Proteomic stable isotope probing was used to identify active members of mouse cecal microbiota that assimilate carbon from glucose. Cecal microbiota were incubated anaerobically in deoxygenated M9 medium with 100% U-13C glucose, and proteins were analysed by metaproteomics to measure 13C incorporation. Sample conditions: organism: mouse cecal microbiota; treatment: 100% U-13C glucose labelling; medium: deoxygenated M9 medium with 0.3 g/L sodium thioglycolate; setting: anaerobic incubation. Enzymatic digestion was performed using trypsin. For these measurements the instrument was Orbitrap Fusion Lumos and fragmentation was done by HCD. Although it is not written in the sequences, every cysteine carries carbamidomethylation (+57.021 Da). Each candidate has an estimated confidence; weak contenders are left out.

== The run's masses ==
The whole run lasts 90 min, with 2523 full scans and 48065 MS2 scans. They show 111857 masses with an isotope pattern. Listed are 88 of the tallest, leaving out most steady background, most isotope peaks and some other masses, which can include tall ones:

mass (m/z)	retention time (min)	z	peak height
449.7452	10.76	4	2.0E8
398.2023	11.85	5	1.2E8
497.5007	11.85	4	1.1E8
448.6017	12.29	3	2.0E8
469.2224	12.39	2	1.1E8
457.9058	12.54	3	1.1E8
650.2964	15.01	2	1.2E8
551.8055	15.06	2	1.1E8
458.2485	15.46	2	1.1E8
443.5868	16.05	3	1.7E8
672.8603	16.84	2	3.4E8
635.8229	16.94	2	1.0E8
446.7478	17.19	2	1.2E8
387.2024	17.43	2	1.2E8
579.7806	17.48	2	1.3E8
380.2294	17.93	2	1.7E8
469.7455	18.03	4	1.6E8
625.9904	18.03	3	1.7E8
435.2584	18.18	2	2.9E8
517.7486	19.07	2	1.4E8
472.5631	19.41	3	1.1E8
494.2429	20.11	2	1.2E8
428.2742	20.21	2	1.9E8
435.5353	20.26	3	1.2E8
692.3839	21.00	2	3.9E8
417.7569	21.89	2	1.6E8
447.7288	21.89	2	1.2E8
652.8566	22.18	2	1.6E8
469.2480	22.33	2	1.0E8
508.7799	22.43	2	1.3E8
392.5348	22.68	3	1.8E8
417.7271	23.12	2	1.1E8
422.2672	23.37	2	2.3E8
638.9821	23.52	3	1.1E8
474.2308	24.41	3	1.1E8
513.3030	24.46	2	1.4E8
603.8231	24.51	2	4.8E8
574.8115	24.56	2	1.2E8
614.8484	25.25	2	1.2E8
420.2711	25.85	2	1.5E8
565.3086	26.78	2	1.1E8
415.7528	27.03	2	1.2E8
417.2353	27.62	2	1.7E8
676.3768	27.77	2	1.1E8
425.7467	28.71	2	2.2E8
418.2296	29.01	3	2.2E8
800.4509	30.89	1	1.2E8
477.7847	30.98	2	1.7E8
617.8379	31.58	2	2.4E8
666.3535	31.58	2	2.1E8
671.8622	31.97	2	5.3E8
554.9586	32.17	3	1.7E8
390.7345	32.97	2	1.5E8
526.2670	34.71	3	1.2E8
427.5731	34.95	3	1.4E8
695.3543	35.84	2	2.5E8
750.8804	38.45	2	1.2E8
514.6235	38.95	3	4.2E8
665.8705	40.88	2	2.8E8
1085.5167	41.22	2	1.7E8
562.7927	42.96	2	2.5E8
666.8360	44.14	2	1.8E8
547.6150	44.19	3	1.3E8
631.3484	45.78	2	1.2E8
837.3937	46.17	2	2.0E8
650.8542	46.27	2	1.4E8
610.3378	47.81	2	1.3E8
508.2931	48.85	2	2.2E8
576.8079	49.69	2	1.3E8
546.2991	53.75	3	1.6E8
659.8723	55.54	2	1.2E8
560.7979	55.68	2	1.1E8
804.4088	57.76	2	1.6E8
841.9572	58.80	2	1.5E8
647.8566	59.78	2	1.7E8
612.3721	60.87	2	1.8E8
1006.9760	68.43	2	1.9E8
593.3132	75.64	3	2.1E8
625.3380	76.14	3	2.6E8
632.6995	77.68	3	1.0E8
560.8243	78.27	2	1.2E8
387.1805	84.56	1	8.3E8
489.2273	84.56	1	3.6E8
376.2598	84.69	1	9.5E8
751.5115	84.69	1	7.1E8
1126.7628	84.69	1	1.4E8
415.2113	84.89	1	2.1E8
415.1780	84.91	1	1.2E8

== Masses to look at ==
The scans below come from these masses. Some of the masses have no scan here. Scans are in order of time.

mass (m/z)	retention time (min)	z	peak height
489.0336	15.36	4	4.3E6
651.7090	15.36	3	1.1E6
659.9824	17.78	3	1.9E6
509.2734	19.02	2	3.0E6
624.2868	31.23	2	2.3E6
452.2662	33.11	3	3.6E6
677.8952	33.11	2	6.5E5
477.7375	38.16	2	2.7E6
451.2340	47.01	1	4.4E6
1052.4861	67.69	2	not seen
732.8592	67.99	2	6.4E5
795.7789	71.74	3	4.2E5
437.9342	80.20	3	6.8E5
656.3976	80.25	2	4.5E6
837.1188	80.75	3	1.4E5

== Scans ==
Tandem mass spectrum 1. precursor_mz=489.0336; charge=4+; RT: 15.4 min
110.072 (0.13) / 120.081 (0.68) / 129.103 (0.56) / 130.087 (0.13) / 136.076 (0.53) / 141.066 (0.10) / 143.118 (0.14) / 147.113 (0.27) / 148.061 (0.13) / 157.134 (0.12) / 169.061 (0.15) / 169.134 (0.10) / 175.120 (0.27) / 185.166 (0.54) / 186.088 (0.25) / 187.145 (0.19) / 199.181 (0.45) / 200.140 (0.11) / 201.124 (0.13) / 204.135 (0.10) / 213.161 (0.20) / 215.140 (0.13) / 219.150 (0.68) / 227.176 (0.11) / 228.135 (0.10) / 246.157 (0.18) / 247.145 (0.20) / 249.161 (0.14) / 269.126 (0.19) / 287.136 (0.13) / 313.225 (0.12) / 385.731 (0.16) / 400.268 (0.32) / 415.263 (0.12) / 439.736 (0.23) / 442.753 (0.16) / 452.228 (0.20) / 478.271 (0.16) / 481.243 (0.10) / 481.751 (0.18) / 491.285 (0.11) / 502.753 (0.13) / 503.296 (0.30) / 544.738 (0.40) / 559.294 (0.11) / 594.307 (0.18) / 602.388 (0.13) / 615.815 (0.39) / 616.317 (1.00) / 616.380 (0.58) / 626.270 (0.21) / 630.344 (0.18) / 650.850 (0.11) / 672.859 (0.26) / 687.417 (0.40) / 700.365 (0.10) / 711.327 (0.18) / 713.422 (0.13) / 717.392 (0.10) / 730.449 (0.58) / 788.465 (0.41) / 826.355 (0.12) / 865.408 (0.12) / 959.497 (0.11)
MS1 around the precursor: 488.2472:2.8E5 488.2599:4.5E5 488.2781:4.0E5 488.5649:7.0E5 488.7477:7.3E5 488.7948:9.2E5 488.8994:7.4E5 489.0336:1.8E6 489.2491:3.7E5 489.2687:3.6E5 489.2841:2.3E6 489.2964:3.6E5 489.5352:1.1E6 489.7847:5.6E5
Plausible peptides:
- SKKPVILVANKEDIGDAR (probable, 90%)
Labelled peaks:
110.072 (0.13) [unassigned] / 120.081 (0.68) [unassigned] / 129.103 (0.56) [unassigned] / 130.087 (0.13) [unassigned] / 136.076 (0.53) [unassigned] / 141.066 (0.10) [unassigned] / 143.118 (0.14) [unassigned] / 147.113 (0.27) [unassigned] / 148.061 (0.13) [unassigned] / 157.134 (0.12) [unassigned] / 169.061 (0.15) [unassigned] / 169.134 (0.10) [unassigned] / 175.120 (0.27) [y1] / 185.166 (0.54) [unassigned] / 186.088 (0.25) [unassigned] / 187.145 (0.19) [unassigned] / 199.181 (0.45) [unassigned] / 200.140 (0.11) [unassigned] / 201.124 (0.13) [unassigned] / 204.135 (0.10) [unassigned] / 213.161 (0.20) [unassigned] / 215.140 (0.13) [unassigned] / 219.150 (0.68) [unassigned] / 227.176 (0.11) [unassigned] / 228.135 (0.10) [unassigned] / 246.157 (0.18) [y2] / 247.145 (0.20) [unassigned] / 249.161 (0.14) [unassigned] / 269.126 (0.19) [unassigned] / 287.136 (0.13) [unassigned] / 313.225 (0.12) [unassigned] / 385.731 (0.16) [unassigned] / 400.268 (0.32) [unassigned] / 415.263 (0.12) [unassigned] / 439.736 (0.23) [unassigned] / 442.753 (0.16) [unassigned] / 452.228 (0.20) [y8^2+] / 478.271 (0.16) [unassigned] / 481.243 (0.10) [unassigned] / 481.751 (0.18) [unassigned] / 491.285 (0.11) [unassigned] / 502.753 (0.13) [unassigned] / 503.296 (0.30) [unassigned] / 544.738 (0.40) [unassigned] / 559.294 (0.11) [unassigned] / 594.307 (0.18) [y11^2+] / 602.388 (0.13) [unassigned] / 615.815 (0.39) [unassigned] / 616.317 (1.00) [unassigned] / 616.380 (0.58) [unassigned] / 626.270 (0.21) [unassigned] / 630.344 (0.18) [unassigned] / 650.850 (0.11) [y12^2+] / 672.859 (0.26) [unassigned] / 687.417 (0.40) [unassigned] / 700.365 (0.10) [unassigned] / 711.327 (0.18) [unassigned] / 713.422 (0.13) [unassigned] / 717.392 (0.10) [unassigned] / 730.449 (0.58) [unassigned] / 788.465 (0.41) [b15-NH3^2+] / 826.355 (0.12) [unassigned] / 865.408 (0.12) [unassigned] / 959.497 (0.11) [unassigned]

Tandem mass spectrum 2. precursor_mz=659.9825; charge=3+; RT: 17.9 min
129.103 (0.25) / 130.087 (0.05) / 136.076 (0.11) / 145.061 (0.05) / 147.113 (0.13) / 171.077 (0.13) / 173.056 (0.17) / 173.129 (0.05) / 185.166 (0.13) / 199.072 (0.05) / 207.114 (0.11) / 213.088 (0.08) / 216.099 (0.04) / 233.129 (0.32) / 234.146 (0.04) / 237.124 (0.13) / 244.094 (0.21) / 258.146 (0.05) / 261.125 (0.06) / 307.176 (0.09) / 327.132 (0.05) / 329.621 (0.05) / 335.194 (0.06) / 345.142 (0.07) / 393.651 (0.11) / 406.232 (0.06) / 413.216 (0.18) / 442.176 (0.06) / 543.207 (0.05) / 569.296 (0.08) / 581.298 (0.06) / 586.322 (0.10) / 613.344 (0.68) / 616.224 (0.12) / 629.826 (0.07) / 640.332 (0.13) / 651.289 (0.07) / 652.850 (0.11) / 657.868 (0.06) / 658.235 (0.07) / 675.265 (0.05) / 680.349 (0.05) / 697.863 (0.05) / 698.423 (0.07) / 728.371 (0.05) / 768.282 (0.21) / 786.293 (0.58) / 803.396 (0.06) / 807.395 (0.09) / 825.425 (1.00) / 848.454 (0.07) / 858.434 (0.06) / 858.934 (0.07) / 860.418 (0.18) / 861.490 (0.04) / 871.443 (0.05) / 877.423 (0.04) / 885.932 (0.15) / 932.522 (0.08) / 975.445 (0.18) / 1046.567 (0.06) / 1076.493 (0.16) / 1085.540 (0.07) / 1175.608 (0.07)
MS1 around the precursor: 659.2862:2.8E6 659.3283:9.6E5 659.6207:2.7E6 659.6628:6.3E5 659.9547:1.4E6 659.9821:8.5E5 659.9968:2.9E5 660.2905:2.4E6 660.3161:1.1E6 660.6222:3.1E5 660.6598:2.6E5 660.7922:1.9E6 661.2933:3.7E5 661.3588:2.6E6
Plausible peptides:
- QMKNDEGNNVYVPVDQK (favoured, 65%)
Labelled peaks:
129.103 (0.25) [y1-H2O] / 130.087 (0.05) [y1-NH3] / 136.076 (0.11) [immonium Y] / 145.061 (0.05) [unassigned] / 147.113 (0.13) [y1] / 171.077 (0.13) [unassigned] / 173.056 (0.17) [unassigned] / 173.129 (0.05) [unassigned] / 185.166 (0.13) [unassigned] / 199.072 (0.05) [unassigned] / 207.114 (0.11) [unassigned] / 213.088 (0.08) [unassigned] / 216.099 (0.04) [unassigned] / 233.129 (0.32) [unassigned] / 234.146 (0.04) [unassigned] / 237.124 (0.13) [unassigned] / 244.094 (0.21) [unassigned] / 258.146 (0.05) [y2-NH3] / 261.125 (0.06) [unassigned] / 307.176 (0.09) [unassigned] / 327.132 (0.05) [unassigned] / 329.621 (0.05) [unassigned] / 335.194 (0.06) [unassigned] / 345.142 (0.07) [unassigned] / 393.651 (0.11) [b7-NH3^2+] / 406.232 (0.06) [unassigned] / 413.216 (0.18) [unassigned] / 442.176 (0.06) [unassigned] / 543.207 (0.05) [unassigned] / 569.296 (0.08) [y5-NH3] / 581.298 (0.06) [unassigned] / 586.322 (0.10) [y5] / 613.344 (0.68) [unassigned] / 616.224 (0.12) [unassigned] / 629.826 (0.07) [unassigned] / 640.332 (0.13) [unassigned] / 651.289 (0.07) [unassigned] / 652.850 (0.11) [unassigned] / 657.868 (0.06) [unassigned] / 658.235 (0.07) [unassigned] / 675.265 (0.05) [unassigned] / 680.349 (0.05) [unassigned] / 697.863 (0.05) [unassigned] / 698.423 (0.07) [unassigned] / 728.371 (0.05) [unassigned] / 768.282 (0.21) [unassigned] / 786.293 (0.58) [b7-NH3] / 803.396 (0.06) [unassigned] / 807.395 (0.09) [unassigned] / 825.425 (1.00) [unassigned] / 848.454 (0.07) [y7] / 858.434 (0.06) [unassigned] / 858.934 (0.07) [unassigned] / 860.418 (0.18) [unassigned] / 861.490 (0.04) [unassigned] / 871.443 (0.05) [unassigned] / 877.423 (0.04) [unassigned] / 885.932 (0.15) [unassigned] / 932.522 (0.08) [unassigned] / 975.445 (0.18) [unassigned] / 1046.567 (0.06) [unassigned] / 1076.493 (0.16) [unassigned] / 1085.540 (0.07) [unassigned] / 1175.608 (0.07) [y10]

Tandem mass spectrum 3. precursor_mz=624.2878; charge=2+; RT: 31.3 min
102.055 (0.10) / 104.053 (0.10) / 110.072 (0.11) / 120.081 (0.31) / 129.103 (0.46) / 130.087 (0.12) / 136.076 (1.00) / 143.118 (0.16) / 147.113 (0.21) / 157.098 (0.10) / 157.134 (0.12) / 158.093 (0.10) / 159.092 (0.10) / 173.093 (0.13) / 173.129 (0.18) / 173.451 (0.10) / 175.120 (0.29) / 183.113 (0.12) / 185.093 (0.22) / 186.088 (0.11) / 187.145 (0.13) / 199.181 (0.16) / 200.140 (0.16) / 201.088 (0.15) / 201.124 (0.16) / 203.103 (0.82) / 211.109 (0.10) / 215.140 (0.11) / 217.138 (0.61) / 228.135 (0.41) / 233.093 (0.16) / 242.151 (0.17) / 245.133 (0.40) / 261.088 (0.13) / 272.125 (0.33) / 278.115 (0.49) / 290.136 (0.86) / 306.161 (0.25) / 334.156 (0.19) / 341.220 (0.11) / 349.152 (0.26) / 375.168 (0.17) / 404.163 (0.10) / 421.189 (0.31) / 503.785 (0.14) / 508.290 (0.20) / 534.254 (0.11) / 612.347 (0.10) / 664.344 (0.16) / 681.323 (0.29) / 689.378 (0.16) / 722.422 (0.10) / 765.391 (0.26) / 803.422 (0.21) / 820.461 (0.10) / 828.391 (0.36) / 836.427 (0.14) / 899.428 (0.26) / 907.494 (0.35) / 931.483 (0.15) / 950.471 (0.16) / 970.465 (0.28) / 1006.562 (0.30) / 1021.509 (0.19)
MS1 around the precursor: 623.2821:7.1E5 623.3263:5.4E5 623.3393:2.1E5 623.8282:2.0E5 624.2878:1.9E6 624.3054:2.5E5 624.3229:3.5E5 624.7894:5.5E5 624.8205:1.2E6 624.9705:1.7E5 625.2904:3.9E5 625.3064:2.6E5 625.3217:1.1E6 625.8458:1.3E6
Plausible peptides:
- YNAAFFNDASK (secure, 99%)
Labelled peaks:
102.055 (0.10) [unassigned] / 104.053 (0.10) [unassigned] / 110.072 (0.11) [unassigned] / 120.081 (0.31) [immonium F] / 129.103 (0.46) [y1-H2O] / 130.087 (0.12) [y1-NH3] / 136.076 (1.00) [immonium Y] / 143.118 (0.16) [unassigned] / 147.113 (0.21) [y1] / 157.098 (0.10) [unassigned] / 157.134 (0.12) [unassigned] / 158.093 (0.10) [unassigned] / 159.092 (0.10) [unassigned] / 173.093 (0.13) [unassigned] / 173.129 (0.18) [unassigned] / 173.451 (0.10) [unassigned] / 175.120 (0.29) [unassigned] / 183.113 (0.12) [unassigned] / 185.093 (0.22) [unassigned] / 186.088 (0.11) [unassigned] / 187.145 (0.13) [unassigned] / 199.181 (0.16) [unassigned] / 200.140 (0.16) [unassigned] / 201.088 (0.15) [unassigned] / 201.124 (0.16) [unassigned] / 203.103 (0.82) [unassigned] / 211.109 (0.10) [unassigned] / 215.140 (0.11) [unassigned] / 217.138 (0.61) [unassigned] / 228.135 (0.41) [unassigned] / 233.093 (0.16) [unassigned] / 242.151 (0.17) [unassigned] / 245.133 (0.40) [unassigned] / 261.088 (0.13) [b2-NH3] / 272.125 (0.33) [unassigned] / 278.115 (0.49) [b2] / 290.136 (0.86) [unassigned] / 306.161 (0.25) [unassigned] / 334.156 (0.19) [unassigned] / 341.220 (0.11) [unassigned] / 349.152 (0.26) [b3] / 375.168 (0.17) [unassigned] / 404.163 (0.10) [unassigned] / 421.189 (0.31) [unassigned] / 503.785 (0.14) [unassigned] / 508.290 (0.20) [unassigned] / 534.254 (0.11) [y5] / 612.347 (0.10) [unassigned] / 664.344 (0.16) [unassigned] / 681.323 (0.29) [y6] / 689.378 (0.16) [unassigned] / 722.422 (0.10) [unassigned] / 765.391 (0.26) [unassigned] / 803.422 (0.21) [unassigned] / 820.461 (0.10) [unassigned] / 828.391 (0.36) [y7] / 836.427 (0.14) [unassigned] / 899.428 (0.26) [y8] / 907.494 (0.35) [unassigned] / 931.483 (0.15) [unassigned] / 950.471 (0.16) [unassigned] / 970.465 (0.28) [y9] / 1006.562 (0.30) [unassigned] / 1021.509 (0.19) [unassigned]
Probably co-isolated: LNANATFNIDR/2 at m/z 624.82, with y1 (175.120); b2 (228.135); y5 (664.344); y6 (765.391); y7 (836.427); y8 (950.471); y9 (1021.509)

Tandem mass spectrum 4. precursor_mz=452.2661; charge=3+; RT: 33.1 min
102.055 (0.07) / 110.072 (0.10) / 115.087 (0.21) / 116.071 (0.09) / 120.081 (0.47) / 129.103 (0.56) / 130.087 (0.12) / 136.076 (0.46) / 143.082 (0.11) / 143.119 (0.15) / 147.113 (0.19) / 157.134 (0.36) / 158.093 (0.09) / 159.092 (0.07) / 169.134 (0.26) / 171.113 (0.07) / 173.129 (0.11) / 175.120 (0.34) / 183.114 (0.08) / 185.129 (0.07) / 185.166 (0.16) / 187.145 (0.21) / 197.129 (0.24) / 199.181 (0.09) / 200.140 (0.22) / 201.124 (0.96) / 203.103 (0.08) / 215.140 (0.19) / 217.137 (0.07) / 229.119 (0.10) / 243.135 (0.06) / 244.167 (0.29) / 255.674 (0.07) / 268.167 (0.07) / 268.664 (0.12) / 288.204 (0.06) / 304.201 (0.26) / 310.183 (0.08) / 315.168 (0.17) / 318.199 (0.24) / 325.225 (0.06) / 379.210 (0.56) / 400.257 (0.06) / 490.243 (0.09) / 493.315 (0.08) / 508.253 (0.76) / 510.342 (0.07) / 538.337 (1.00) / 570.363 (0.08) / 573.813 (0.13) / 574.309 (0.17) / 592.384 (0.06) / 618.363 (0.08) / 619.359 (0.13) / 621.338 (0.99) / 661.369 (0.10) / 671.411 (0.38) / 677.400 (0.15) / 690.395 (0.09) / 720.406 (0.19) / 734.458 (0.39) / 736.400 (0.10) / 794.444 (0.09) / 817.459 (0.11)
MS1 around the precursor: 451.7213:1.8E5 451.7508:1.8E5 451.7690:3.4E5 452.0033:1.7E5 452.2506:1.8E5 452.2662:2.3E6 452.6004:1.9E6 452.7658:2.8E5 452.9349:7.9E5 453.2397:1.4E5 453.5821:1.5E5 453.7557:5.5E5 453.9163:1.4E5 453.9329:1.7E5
Plausible peptides:
- AAAKPVPVLEGFR (secure, 99%)
Labelled peaks:
102.055 (0.07) [immonium E] / 110.072 (0.10) [unassigned] / 115.087 (0.21) [a2] / 116.071 (0.09) [unassigned] / 120.081 (0.47) [immonium F] / 129.103 (0.56) [unassigned] / 130.087 (0.12) [unassigned] / 136.076 (0.46) [unassigned] / 143.082 (0.11) [b2] / 143.119 (0.15) [unassigned] / 147.113 (0.19) [unassigned] / 157.134 (0.36) [unassigned] / 158.093 (0.09) [y1-NH3] / 159.092 (0.07) [unassigned] / 169.134 (0.26) [internal-PV-CO] / 171.113 (0.07) [unassigned] / 173.129 (0.11) [unassigned] / 175.120 (0.34) [y1] / 183.114 (0.08) [unassigned] / 185.129 (0.07) [unassigned] / 185.166 (0.16) [unassigned] / 187.145 (0.21) [unassigned] / 197.129 (0.24) [internal-PV] / 199.181 (0.09) [unassigned] / 200.140 (0.22) [internal-AK] / 201.124 (0.96) [unassigned] / 203.103 (0.08) [unassigned] / 215.140 (0.19) [internal-LE-CO] / 217.137 (0.07) [unassigned] / 229.119 (0.10) [unassigned] / 243.135 (0.06) [internal-LE] / 244.167 (0.29) [unassigned] / 255.674 (0.07) [unassigned] / 268.167 (0.07) [unassigned] / 268.664 (0.12) [unassigned] / 288.204 (0.06) [unassigned] / 304.201 (0.26) [unassigned] / 310.183 (0.08) [unassigned] / 315.168 (0.17) [unassigned] / 318.199 (0.24) [b7^2+] / 325.225 (0.06) [internal-KPV] / 379.210 (0.56) [y3] / 400.257 (0.06) [unassigned] / 490.243 (0.09) [y4-H2O] / 493.315 (0.08) [unassigned] / 508.253 (0.76) [y4] / 510.342 (0.07) [a6] / 538.337 (1.00) [b6] / 570.363 (0.08) [unassigned] / 573.813 (0.13) [unassigned] / 574.309 (0.17) [unassigned] / 592.384 (0.06) [unassigned] / 618.363 (0.08) [b7-NH3] / 619.359 (0.13) [unassigned] / 621.338 (0.99) [y5] / 661.369 (0.10) [unassigned] / 671.411 (0.38) [unassigned] / 677.400 (0.15) [unassigned] / 690.395 (0.09) [unassigned] / 720.406 (0.19) [y6] / 734.458 (0.39) [b8] / 736.400 (0.10) [unassigned] / 794.444 (0.09) [unassigned] / 817.459 (0.11) [y7]

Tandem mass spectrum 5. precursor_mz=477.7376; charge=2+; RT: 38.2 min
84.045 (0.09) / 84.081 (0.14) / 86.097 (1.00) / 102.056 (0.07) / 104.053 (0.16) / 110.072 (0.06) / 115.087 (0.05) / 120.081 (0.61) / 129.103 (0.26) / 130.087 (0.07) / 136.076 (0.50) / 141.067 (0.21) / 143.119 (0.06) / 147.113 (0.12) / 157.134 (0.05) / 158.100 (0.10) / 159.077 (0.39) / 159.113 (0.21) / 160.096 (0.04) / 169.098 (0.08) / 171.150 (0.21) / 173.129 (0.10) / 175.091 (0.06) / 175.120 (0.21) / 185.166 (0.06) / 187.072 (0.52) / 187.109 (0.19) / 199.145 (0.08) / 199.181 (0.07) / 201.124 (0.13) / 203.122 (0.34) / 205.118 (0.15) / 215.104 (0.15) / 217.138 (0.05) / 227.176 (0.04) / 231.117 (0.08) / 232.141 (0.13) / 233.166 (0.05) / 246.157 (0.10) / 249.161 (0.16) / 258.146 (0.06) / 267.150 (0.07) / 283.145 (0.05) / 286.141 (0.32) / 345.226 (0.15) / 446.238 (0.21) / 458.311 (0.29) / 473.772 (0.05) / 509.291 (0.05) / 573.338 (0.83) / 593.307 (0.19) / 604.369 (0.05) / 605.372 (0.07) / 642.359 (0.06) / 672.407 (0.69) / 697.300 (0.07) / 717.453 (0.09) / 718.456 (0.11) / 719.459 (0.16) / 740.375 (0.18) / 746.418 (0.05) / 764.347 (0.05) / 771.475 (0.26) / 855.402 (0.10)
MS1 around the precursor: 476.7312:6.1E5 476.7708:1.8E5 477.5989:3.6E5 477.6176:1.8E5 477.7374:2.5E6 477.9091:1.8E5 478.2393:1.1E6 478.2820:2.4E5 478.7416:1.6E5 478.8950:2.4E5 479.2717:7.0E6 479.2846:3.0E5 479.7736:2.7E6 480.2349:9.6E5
Plausible peptides:
- VDFFAEAR (probable, 90%)
Labelled peaks:
84.045 (0.09) [immonium E-H2O] / 84.081 (0.14) [unassigned] / 86.097 (1.00) [unassigned] / 102.056 (0.07) [immonium E] / 104.053 (0.16) [unassigned] / 110.072 (0.06) [unassigned] / 115.087 (0.05) [unassigned] / 120.081 (0.61) [immonium F] / 129.103 (0.26) [unassigned] / 130.087 (0.07) [unassigned] / 136.076 (0.50) [unassigned] / 141.067 (0.21) [unassigned] / 143.119 (0.06) [unassigned] / 147.113 (0.12) [unassigned] / 157.134 (0.05) [unassigned] / 158.100 (0.10) [unassigned] / 159.077 (0.39) [unassigned] / 159.113 (0.21) [unassigned] / 160.096 (0.04) [unassigned] / 169.098 (0.08) [unassigned] / 171.150 (0.21) [unassigned] / 173.129 (0.10) [unassigned] / 175.091 (0.06) [unassigned] / 175.120 (0.21) [y1] / 185.166 (0.06) [unassigned] / 187.072 (0.52) [unassigned] / 187.109 (0.19) [a2] / 199.145 (0.08) [unassigned] / 199.181 (0.07) [unassigned] / 201.124 (0.13) [unassigned] / 203.122 (0.34) [unassigned] / 205.118 (0.15) [unassigned] / 215.104 (0.15) [b2] / 217.138 (0.05) [unassigned] / 227.176 (0.04) [unassigned] / 231.117 (0.08) [unassigned] / 232.141 (0.13) [unassigned] / 233.166 (0.05) [unassigned] / 246.157 (0.10) [y2] / 249.161 (0.16) [unassigned] / 258.146 (0.06) [unassigned] / 267.150 (0.07) [unassigned] / 283.145 (0.05) [unassigned] / 286.141 (0.32) [unassigned] / 345.226 (0.15) [unassigned] / 446.238 (0.21) [y4] / 458.311 (0.29) [unassigned] / 473.772 (0.05) [unassigned] / 509.291 (0.05) [unassigned] / 573.338 (0.83) [unassigned] / 593.307 (0.19) [y5] / 604.369 (0.05) [unassigned] / 605.372 (0.07) [unassigned] / 642.359 (0.06) [unassigned] / 672.407 (0.69) [unassigned] / 697.300 (0.07) [unassigned] / 717.453 (0.09) [unassigned] / 718.456 (0.11) [unassigned] / 719.459 (0.16) [unassigned] / 740.375 (0.18) [y6] / 746.418 (0.05) [unassigned] / 764.347 (0.05) [unassigned] / 771.475 (0.26) [unassigned] / 855.402 (0.10) [y7]

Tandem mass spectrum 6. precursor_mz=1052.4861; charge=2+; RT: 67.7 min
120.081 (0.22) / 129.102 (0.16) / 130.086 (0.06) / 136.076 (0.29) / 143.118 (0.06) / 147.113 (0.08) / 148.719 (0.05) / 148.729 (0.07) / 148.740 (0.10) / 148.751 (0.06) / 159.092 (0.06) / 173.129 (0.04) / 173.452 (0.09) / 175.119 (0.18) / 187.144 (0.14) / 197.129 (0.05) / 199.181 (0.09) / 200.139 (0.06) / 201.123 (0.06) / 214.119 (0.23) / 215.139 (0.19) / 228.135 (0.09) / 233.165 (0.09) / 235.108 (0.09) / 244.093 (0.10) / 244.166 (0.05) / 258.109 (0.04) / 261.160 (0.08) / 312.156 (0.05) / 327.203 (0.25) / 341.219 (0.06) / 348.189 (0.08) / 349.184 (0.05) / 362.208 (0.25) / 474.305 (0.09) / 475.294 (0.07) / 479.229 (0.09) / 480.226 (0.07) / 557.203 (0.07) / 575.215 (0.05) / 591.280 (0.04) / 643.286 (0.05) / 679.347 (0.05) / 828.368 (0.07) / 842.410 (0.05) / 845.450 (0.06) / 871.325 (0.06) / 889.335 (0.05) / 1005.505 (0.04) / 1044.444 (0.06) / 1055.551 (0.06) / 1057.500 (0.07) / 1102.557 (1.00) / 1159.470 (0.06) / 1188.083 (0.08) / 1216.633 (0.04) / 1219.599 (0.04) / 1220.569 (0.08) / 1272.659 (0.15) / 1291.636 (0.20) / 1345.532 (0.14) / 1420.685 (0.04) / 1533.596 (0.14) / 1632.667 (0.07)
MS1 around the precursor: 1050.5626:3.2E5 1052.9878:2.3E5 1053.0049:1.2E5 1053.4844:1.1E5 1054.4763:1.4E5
Plausible peptides:
- EAMNEEQGIPGEVMDSVIR (probable, 90%)
Labelled peaks:
120.081 (0.22) [unassigned] / 129.102 (0.16) [unassigned] / 130.086 (0.06) [unassigned] / 136.076 (0.29) [unassigned] / 143.118 (0.06) [unassigned] / 147.113 (0.08) [unassigned] / 148.719 (0.05) [unassigned] / 148.729 (0.07) [unassigned] / 148.740 (0.10) [unassigned] / 148.751 (0.06) [unassigned] / 159.092 (0.06) [unassigned] / 173.129 (0.04) [unassigned] / 173.452 (0.09) [unassigned] / 175.119 (0.18) [y1] / 187.144 (0.14) [unassigned] / 197.129 (0.05) [unassigned] / 199.181 (0.09) [unassigned] / 200.139 (0.06) [unassigned] / 201.123 (0.06) [unassigned] / 214.119 (0.23) [unassigned] / 215.139 (0.19) [unassigned] / 228.135 (0.09) [unassigned] / 233.165 (0.09) [unassigned] / 235.108 (0.09) [unassigned] / 244.093 (0.10) [unassigned] / 244.166 (0.05) [unassigned] / 258.109 (0.04) [unassigned] / 261.160 (0.08) [unassigned] / 312.156 (0.05) [unassigned] / 327.203 (0.25) [unassigned] / 341.219 (0.06) [unassigned] / 348.189 (0.08) [unassigned] / 349.184 (0.05) [unassigned] / 362.208 (0.25) [unassigned] / 474.305 (0.09) [y4] / 475.294 (0.07) [unassigned] / 479.229 (0.09) [unassigned] / 480.226 (0.07) [unassigned] / 557.203 (0.07) [b5-H2O] / 575.215 (0.05) [b5] / 591.280 (0.04) [unassigned] / 643.286 (0.05) [unassigned] / 679.347 (0.05) [unassigned] / 828.368 (0.07) [unassigned] / 842.410 (0.05) [unassigned] / 845.450 (0.06) [unassigned] / 871.325 (0.06) [b8-H2O] / 889.335 (0.05) [b8] / 1005.505 (0.04) [y9] / 1044.444 (0.06) [unassigned] / 1055.551 (0.06) [unassigned] / 1057.500 (0.07) [unassigned] / 1102.557 (1.00) [y10] / 1159.470 (0.06) [unassigned] / 1188.083 (0.08) [unassigned] / 1216.633 (0.04) [unassigned] / 1219.599 (0.04) [unassigned] / 1220.569 (0.08) [unassigned] / 1272.659 (0.15) [y12] / 1291.636 (0.20) [unassigned] / 1345.532 (0.14) [unassigned] / 1420.685 (0.04) [unassigned] / 1533.596 (0.14) [unassigned] / 1632.667 (0.07) [unassigned]

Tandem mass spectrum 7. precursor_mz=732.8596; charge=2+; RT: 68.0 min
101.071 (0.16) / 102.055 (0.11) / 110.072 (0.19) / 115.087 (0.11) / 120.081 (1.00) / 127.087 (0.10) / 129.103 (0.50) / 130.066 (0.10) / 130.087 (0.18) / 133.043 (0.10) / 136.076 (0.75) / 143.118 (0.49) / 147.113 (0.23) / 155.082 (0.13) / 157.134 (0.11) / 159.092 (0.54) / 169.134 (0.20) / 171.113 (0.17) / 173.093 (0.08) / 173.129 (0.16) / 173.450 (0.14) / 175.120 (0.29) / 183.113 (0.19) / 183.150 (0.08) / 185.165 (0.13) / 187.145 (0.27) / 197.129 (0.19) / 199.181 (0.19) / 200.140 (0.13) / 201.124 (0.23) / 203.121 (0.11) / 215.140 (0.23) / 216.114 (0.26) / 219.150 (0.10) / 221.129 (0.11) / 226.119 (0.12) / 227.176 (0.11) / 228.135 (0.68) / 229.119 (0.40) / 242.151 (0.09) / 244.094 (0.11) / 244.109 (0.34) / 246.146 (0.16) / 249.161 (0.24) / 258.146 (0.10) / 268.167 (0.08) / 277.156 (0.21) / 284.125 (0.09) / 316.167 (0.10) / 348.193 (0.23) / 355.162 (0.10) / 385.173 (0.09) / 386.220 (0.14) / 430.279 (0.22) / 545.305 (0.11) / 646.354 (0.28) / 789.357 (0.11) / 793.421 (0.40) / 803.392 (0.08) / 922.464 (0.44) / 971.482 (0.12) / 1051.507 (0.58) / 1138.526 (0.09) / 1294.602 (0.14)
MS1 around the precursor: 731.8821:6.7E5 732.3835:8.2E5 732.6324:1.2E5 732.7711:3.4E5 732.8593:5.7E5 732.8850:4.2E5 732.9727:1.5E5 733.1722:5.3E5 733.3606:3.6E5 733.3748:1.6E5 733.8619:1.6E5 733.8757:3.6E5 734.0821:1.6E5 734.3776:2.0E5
Plausible peptides:
- GIGWEEFTDAAIR (secure, 99%)
Labelled peaks:
101.071 (0.16) [unassigned] / 102.055 (0.11) [immonium E] / 110.072 (0.19) [unassigned] / 115.087 (0.11) [unassigned] / 120.081 (1.00) [immonium F] / 127.087 (0.10) [unassigned] / 129.103 (0.50) [unassigned] / 130.066 (0.10) [unassigned] / 130.087 (0.18) [unassigned] / 133.043 (0.10) [unassigned] / 136.076 (0.75) [unassigned] / 143.118 (0.49) [a2] / 147.113 (0.23) [unassigned] / 155.082 (0.13) [unassigned] / 157.134 (0.11) [unassigned] / 159.092 (0.54) [immonium W] / 169.134 (0.20) [unassigned] / 171.113 (0.17) [b2] / 173.093 (0.08) [unassigned] / 173.129 (0.16) [unassigned] / 173.450 (0.14) [unassigned] / 175.120 (0.29) [y1] / 183.113 (0.19) [unassigned] / 183.150 (0.08) [unassigned] / 185.165 (0.13) [unassigned] / 187.145 (0.27) [unassigned] / 197.129 (0.19) [unassigned] / 199.181 (0.19) [unassigned] / 200.140 (0.13) [a3] / 201.124 (0.23) [unassigned] / 203.121 (0.11) [unassigned] / 215.140 (0.23) [unassigned] / 216.114 (0.26) [unassigned] / 219.150 (0.10) [unassigned] / 221.129 (0.11) [unassigned] / 226.119 (0.12) [unassigned] / 227.176 (0.11) [unassigned] / 228.135 (0.68) [b3] / 229.119 (0.40) [unassigned] / 242.151 (0.09) [unassigned] / 244.094 (0.11) [unassigned] / 244.109 (0.34) [unassigned] / 246.146 (0.16) [unassigned] / 249.161 (0.24) [unassigned] / 258.146 (0.10) [unassigned] / 268.167 (0.08) [unassigned] / 277.156 (0.21) [unassigned] / 284.125 (0.09) [unassigned] / 316.167 (0.10) [unassigned] / 348.193 (0.23) [unassigned] / 355.162 (0.10) [unassigned] / 385.173 (0.09) [unassigned] / 386.220 (0.14) [unassigned] / 430.279 (0.22) [y4] / 545.305 (0.11) [y5] / 646.354 (0.28) [y6] / 789.357 (0.11) [unassigned] / 793.421 (0.40) [y7] / 803.392 (0.08) [unassigned] / 922.464 (0.44) [y8] / 971.482 (0.12) [unassigned] / 1051.507 (0.58) [y9] / 1138.526 (0.09) [unassigned] / 1294.602 (0.14) [y11]

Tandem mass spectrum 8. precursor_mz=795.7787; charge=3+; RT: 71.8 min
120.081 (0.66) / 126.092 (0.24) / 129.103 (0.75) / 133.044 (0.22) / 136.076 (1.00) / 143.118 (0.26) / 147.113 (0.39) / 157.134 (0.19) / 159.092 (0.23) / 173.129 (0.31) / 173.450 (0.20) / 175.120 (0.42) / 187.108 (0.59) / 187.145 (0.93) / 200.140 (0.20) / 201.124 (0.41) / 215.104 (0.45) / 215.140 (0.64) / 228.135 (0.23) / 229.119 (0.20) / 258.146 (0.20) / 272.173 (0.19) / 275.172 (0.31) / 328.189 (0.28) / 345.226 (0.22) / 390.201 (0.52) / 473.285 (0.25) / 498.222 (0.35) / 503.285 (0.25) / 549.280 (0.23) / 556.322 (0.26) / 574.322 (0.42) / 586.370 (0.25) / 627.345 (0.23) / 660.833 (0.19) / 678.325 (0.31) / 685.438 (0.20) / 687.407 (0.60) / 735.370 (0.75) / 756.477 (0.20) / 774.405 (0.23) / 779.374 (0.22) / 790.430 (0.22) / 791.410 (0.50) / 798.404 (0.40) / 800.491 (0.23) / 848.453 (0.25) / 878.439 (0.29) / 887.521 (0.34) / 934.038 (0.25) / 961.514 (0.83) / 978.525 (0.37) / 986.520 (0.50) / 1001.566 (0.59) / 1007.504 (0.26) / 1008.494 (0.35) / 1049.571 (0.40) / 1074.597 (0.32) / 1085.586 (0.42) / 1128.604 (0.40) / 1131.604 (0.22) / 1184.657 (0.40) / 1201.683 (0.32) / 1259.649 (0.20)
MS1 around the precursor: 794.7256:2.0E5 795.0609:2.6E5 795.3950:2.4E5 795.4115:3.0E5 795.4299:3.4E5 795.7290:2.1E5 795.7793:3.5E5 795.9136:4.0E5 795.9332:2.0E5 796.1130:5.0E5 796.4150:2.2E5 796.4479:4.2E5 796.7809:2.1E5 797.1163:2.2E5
Plausible peptides:
- TITIAKENDVVSLNSILAIDQK (secure, 99%)
Labelled peaks:
120.081 (0.66) [unassigned] / 126.092 (0.24) [unassigned] / 129.103 (0.75) [y1-H2O] / 133.044 (0.22) [unassigned] / 136.076 (1.00) [unassigned] / 143.118 (0.26) [unassigned] / 147.113 (0.39) [y1] / 157.134 (0.19) [unassigned] / 159.092 (0.23) [unassigned] / 173.129 (0.31) [unassigned] / 173.450 (0.20) [unassigned] / 175.120 (0.42) [unassigned] / 187.108 (0.59) [unassigned] / 187.145 (0.93) [a2] / 200.140 (0.20) [unassigned] / 201.124 (0.41) [unassigned] / 215.104 (0.45) [unassigned] / 215.140 (0.64) [b2] / 228.135 (0.23) [unassigned] / 229.119 (0.20) [unassigned] / 258.146 (0.20) [y2-NH3] / 272.173 (0.19) [unassigned] / 275.172 (0.31) [y2] / 328.189 (0.28) [unassigned] / 345.226 (0.22) [unassigned] / 390.201 (0.52) [y3] / 473.285 (0.25) [unassigned] / 498.222 (0.35) [unassigned] / 503.285 (0.25) [y4] / 549.280 (0.23) [unassigned] / 556.322 (0.26) [unassigned] / 574.322 (0.42) [y5] / 586.370 (0.25) [unassigned] / 627.345 (0.23) [b12-H2O^2+] / 660.833 (0.19) [unassigned] / 678.325 (0.31) [unassigned] / 685.438 (0.20) [unassigned] / 687.407 (0.60) [y6] / 735.370 (0.75) [unassigned] / 756.477 (0.20) [unassigned] / 774.405 (0.23) [unassigned] / 779.374 (0.22) [unassigned] / 790.430 (0.22) [unassigned] / 791.410 (0.50) [unassigned] / 798.404 (0.40) [unassigned] / 800.491 (0.23) [y7] / 848.453 (0.25) [unassigned] / 878.439 (0.29) [unassigned] / 887.521 (0.34) [y8] / 934.038 (0.25) [unassigned] / 961.514 (0.83) [unassigned] / 978.525 (0.37) [unassigned] / 986.520 (0.50) [b9] / 1001.566 (0.59) [y9] / 1007.504 (0.26) [unassigned] / 1008.494 (0.35) [unassigned] / 1049.571 (0.40) [unassigned] / 1074.597 (0.32) [unassigned] / 1085.586 (0.42) [b10] / 1128.604 (0.40) [unassigned] / 1131.604 (0.22) [unassigned] / 1184.657 (0.40) [b11] / 1201.683 (0.32) [y11] / 1259.649 (0.20) [unassigned]

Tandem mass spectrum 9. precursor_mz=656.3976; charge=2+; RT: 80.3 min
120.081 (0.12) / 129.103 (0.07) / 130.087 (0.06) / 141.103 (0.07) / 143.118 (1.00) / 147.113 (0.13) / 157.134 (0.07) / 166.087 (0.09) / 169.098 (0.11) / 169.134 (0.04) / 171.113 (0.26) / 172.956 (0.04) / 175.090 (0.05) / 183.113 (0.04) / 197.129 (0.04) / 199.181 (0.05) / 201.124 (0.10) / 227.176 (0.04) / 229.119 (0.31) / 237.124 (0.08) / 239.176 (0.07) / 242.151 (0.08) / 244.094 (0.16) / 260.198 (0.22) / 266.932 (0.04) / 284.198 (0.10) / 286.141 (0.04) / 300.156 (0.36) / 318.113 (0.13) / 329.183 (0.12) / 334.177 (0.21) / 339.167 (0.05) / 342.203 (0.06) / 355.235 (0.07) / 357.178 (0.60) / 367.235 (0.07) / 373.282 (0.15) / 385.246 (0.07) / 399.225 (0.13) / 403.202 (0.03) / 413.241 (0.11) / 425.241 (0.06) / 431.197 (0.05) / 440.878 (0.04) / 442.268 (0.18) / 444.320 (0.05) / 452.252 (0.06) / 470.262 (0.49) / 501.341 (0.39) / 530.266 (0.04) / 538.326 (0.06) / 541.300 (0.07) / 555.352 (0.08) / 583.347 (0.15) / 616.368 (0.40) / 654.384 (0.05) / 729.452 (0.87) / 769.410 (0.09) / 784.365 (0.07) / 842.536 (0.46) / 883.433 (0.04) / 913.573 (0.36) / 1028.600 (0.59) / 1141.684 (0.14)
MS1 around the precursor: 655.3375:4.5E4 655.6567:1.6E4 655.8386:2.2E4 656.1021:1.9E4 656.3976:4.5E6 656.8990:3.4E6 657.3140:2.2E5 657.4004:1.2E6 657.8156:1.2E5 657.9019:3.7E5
Plausible peptides:
- GIIDAILDGAILK (secure, 99%)
Labelled peaks:
120.081 (0.12) [unassigned] / 129.103 (0.07) [y1-H2O] / 130.087 (0.06) [y1-NH3] / 141.103 (0.07) [unassigned] / 143.118 (1.00) [a2] / 147.113 (0.13) [y1] / 157.134 (0.07) [unassigned] / 166.087 (0.09) [unassigned] / 169.098 (0.11) [unassigned] / 169.134 (0.04) [unassigned] / 171.113 (0.26) [b2] / 172.956 (0.04) [unassigned] / 175.090 (0.05) [unassigned] / 183.113 (0.04) [unassigned] / 197.129 (0.04) [unassigned] / 199.181 (0.05) [internal-II-CO] / 201.124 (0.10) [internal-ID-CO] / 227.176 (0.04) [internal-II] / 229.119 (0.31) [internal-ID] / 237.124 (0.08) [unassigned] / 239.176 (0.07) [unassigned] / 242.151 (0.08) [internal-GAI] / 244.094 (0.16) [internal-DGA] / 260.198 (0.22) [y2] / 266.932 (0.04) [unassigned] / 284.198 (0.10) [b3] / 286.141 (0.04) [internal-LDG] / 300.156 (0.36) [internal-IDA] / 318.113 (0.13) [unassigned] / 329.183 (0.12) [unassigned] / 334.177 (0.21) [unassigned] / 339.167 (0.05) [unassigned] / 342.203 (0.06) [internal-IID] / 355.235 (0.07) [internal-GAIL] / 357.178 (0.60) [internal-LDGA] / 367.235 (0.07) [unassigned] / 373.282 (0.15) [y3] / 385.246 (0.07) [unassigned] / 399.225 (0.13) [b4] / 403.202 (0.03) [unassigned] / 413.241 (0.11) [internal-IIDA] / 425.241 (0.06) [unassigned] / 431.197 (0.05) [unassigned] / 440.878 (0.04) [unassigned] / 442.268 (0.18) [a5] / 444.320 (0.05) [y4] / 452.252 (0.06) [b5-H2O] / 470.262 (0.49) [b5] / 501.341 (0.39) [y5] / 530.266 (0.04) [unassigned] / 538.326 (0.06) [unassigned] / 541.300 (0.07) [unassigned] / 555.352 (0.08) [a6] / 583.347 (0.15) [b6] / 616.368 (0.40) [y6] / 654.384 (0.05) [unassigned] / 729.452 (0.87) [y7] / 769.410 (0.09) [unassigned] / 784.365 (0.07) [unassigned] / 842.536 (0.46) [y8] / 883.433 (0.04) [unassigned] / 913.573 (0.36) [y9] / 1028.600 (0.59) [y10] / 1141.684 (0.14) [y11]

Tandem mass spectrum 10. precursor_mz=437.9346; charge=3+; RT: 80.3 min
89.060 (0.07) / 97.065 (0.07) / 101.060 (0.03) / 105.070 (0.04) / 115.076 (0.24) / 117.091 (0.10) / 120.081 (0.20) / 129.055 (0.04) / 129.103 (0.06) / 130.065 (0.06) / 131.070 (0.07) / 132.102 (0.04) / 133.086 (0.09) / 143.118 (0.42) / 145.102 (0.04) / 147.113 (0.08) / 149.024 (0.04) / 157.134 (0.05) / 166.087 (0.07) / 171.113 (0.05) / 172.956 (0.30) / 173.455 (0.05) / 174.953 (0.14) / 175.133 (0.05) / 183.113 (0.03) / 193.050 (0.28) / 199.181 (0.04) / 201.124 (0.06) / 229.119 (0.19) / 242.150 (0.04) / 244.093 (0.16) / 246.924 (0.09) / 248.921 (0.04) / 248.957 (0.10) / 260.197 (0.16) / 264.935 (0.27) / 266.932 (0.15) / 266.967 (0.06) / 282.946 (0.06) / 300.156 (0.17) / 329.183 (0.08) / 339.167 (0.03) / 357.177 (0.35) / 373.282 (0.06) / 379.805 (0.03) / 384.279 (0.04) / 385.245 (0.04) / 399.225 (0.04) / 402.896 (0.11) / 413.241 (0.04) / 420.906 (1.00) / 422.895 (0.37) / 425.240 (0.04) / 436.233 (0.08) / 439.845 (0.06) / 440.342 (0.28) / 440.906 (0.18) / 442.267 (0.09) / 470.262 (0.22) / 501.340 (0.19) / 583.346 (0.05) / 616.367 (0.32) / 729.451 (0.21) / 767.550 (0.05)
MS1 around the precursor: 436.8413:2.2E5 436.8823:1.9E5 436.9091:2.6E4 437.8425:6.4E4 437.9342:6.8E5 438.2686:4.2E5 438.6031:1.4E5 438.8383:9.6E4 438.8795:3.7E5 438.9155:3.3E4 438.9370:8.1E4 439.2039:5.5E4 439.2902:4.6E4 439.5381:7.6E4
The same neutral mass as scan 9, in a different charge state and at about the same time. Shared peaks include scan 9's b5, b6, y1, y2, y3, y5, y6 and y7.
Plausible peptides:
- GIIDAILDGAILK (secure, 99%)
Labelled peaks:
89.060 (0.07) [unassigned] / 97.065 (0.07) [unassigned] / 101.060 (0.03) [unassigned] / 105.070 (0.04) [unassigned] / 115.076 (0.24) [unassigned] / 117.091 (0.10) [unassigned] / 120.081 (0.20) [unassigned] / 129.055 (0.04) [unassigned] / 129.103 (0.06) [y1-H2O] / 130.065 (0.06) [unassigned] / 131.070 (0.07) [unassigned] / 132.102 (0.04) [unassigned] / 133.086 (0.09) [unassigned] / 143.118 (0.42) [a2] / 145.102 (0.04) [unassigned] / 147.113 (0.08) [y1] / 149.024 (0.04) [unassigned] / 157.134 (0.05) [unassigned] / 166.087 (0.07) [unassigned] / 171.113 (0.05) [b2] / 172.956 (0.30) [unassigned] / 173.455 (0.05) [unassigned] / 174.953 (0.14) [unassigned] / 175.133 (0.05) [unassigned] / 183.113 (0.03) [unassigned] / 193.050 (0.28) [unassigned] / 199.181 (0.04) [unassigned] / 201.124 (0.06) [unassigned] / 229.119 (0.19) [unassigned] / 242.150 (0.04) [internal-GAI] / 244.093 (0.16) [internal-DGA] / 246.924 (0.09) [unassigned] / 248.921 (0.04) [unassigned] / 248.957 (0.10) [unassigned] / 260.197 (0.16) [y2] / 264.935 (0.27) [unassigned] / 266.932 (0.15) [unassigned] / 266.967 (0.06) [unassigned] / 282.946 (0.06) [unassigned] / 300.156 (0.17) [internal-IDA] / 329.183 (0.08) [unassigned] / 339.167 (0.03) [unassigned] / 357.177 (0.35) [internal-LDGA] / 373.282 (0.06) [y3] / 379.805 (0.03) [unassigned] / 384.279 (0.04) [unassigned] / 385.245 (0.04) [unassigned] / 399.225 (0.04) [b4] / 402.896 (0.11) [unassigned] / 413.241 (0.04) [internal-IIDA] / 420.906 (1.00) [unassigned] / 422.895 (0.37) [unassigned] / 425.240 (0.04) [unassigned] / 436.233 (0.08) [unassigned] / 439.845 (0.06) [unassigned] / 440.342 (0.28) [unassigned] / 440.906 (0.18) [unassigned] / 442.267 (0.09) [a5] / 470.262 (0.22) [b5] / 501.340 (0.19) [y5] / 583.346 (0.05) [b6] / 616.367 (0.32) [y6] / 729.451 (0.21) [y7] / 767.550 (0.05) [unassigned]

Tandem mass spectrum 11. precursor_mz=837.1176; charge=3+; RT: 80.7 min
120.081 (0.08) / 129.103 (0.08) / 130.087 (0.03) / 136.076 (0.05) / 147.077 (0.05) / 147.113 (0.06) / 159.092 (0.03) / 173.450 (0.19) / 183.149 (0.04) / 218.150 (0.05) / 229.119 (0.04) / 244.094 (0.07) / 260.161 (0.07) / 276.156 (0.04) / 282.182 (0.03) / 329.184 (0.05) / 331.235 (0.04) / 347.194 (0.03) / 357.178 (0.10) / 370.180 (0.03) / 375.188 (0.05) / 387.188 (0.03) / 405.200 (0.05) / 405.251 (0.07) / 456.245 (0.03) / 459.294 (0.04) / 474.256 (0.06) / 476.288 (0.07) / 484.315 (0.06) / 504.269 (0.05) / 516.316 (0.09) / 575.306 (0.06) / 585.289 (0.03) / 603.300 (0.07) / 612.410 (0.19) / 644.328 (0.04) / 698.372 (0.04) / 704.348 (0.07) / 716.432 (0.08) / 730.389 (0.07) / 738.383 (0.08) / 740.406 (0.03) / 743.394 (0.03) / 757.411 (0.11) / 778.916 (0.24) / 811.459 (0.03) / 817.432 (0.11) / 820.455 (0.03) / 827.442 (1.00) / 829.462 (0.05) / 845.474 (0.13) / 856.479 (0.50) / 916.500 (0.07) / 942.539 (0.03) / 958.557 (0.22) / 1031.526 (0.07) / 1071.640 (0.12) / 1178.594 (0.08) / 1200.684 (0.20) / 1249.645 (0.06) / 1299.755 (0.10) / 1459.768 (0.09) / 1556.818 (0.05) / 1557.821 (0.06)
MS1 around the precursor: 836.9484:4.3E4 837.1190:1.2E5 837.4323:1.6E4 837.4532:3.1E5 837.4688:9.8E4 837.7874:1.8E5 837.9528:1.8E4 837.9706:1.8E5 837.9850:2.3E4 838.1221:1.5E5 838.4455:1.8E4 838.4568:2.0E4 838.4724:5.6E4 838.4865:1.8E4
Plausible peptides:
- DEKTGLLVPPPLAFDVLEAVEEK (secure, 99%)
Labelled peaks:
120.081 (0.08) [immonium F] / 129.103 (0.08) [y1-H2O] / 130.087 (0.03) [y1-NH3] / 136.076 (0.05) [unassigned] / 147.077 (0.05) [unassigned] / 147.113 (0.06) [y1] / 159.092 (0.03) [unassigned] / 173.450 (0.19) [unassigned] / 183.149 (0.04) [unassigned] / 218.150 (0.05) [unassigned] / 229.119 (0.04) [internal-VE] / 244.094 (0.07) [unassigned] / 260.161 (0.07) [unassigned] / 276.156 (0.04) [y2] / 282.182 (0.03) [internal-PLA] / 329.184 (0.05) [unassigned] / 331.235 (0.04) [unassigned] / 347.194 (0.03) [unassigned] / 357.178 (0.10) [unassigned] / 370.180 (0.03) [unassigned] / 375.188 (0.05) [unassigned] / 387.188 (0.03) [y3-H2O] / 405.200 (0.05) [y3] / 405.251 (0.07) [internal-PPPL] / 456.245 (0.03) [unassigned] / 459.294 (0.04) [unassigned] / 474.256 (0.06) [unassigned] / 476.288 (0.07) [internal-PPPLA] / 484.315 (0.06) [unassigned] / 504.269 (0.05) [y4] / 516.316 (0.09) [unassigned] / 575.306 (0.06) [y5] / 585.289 (0.03) [unassigned] / 603.300 (0.07) [unassigned] / 612.410 (0.19) [unassigned] / 644.328 (0.04) [b6] / 698.372 (0.04) [unassigned] / 704.348 (0.07) [y6] / 716.432 (0.08) [unassigned] / 730.389 (0.07) [y13^2+] / 738.383 (0.08) [unassigned] / 740.406 (0.03) [unassigned] / 743.394 (0.03) [unassigned] / 757.411 (0.11) [b7] / 778.916 (0.24) [y14^2+] / 811.459 (0.03) [unassigned] / 817.432 (0.11) [y7] / 820.455 (0.03) [unassigned] / 827.442 (1.00) [y15^2+] / 829.462 (0.05) [unassigned] / 845.474 (0.13) [unassigned] / 856.479 (0.50) [b8] / 916.500 (0.07) [y8] / 942.539 (0.03) [unassigned] / 958.557 (0.22) [unassigned] / 1031.526 (0.07) [y9] / 1071.640 (0.12) [unassigned] / 1178.594 (0.08) [y10] / 1200.684 (0.20) [unassigned] / 1249.645 (0.06) [y11] / 1299.755 (0.10) [unassigned] / 1459.768 (0.09) [y13] / 1556.818 (0.05) [y14] / 1557.821 (0.06) [y14 isotope]

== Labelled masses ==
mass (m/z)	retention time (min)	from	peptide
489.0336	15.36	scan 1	SKKPVILVANKEDIGDAR
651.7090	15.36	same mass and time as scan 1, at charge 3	SKKPVILVANKEDIGDAR
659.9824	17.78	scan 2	QMKNDEGNNVYVPVDQK (uncertain)
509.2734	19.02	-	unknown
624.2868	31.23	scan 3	YNAAFFNDASK
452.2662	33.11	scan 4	AAAKPVPVLEGFR
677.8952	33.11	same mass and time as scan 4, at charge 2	AAAKPVPVLEGFR
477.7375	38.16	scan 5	VDFFAEAR
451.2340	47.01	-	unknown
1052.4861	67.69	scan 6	EAMNEEQGIPGEVMDSVIR
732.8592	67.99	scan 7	GIGWEEFTDAAIR
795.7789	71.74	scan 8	TITIAKENDVVSLNSILAIDQK
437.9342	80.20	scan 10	GIIDAILDGAILK
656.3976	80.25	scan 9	GIIDAILDGAILK
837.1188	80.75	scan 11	DEKTGLLVPPPLAFDVLEAVEEK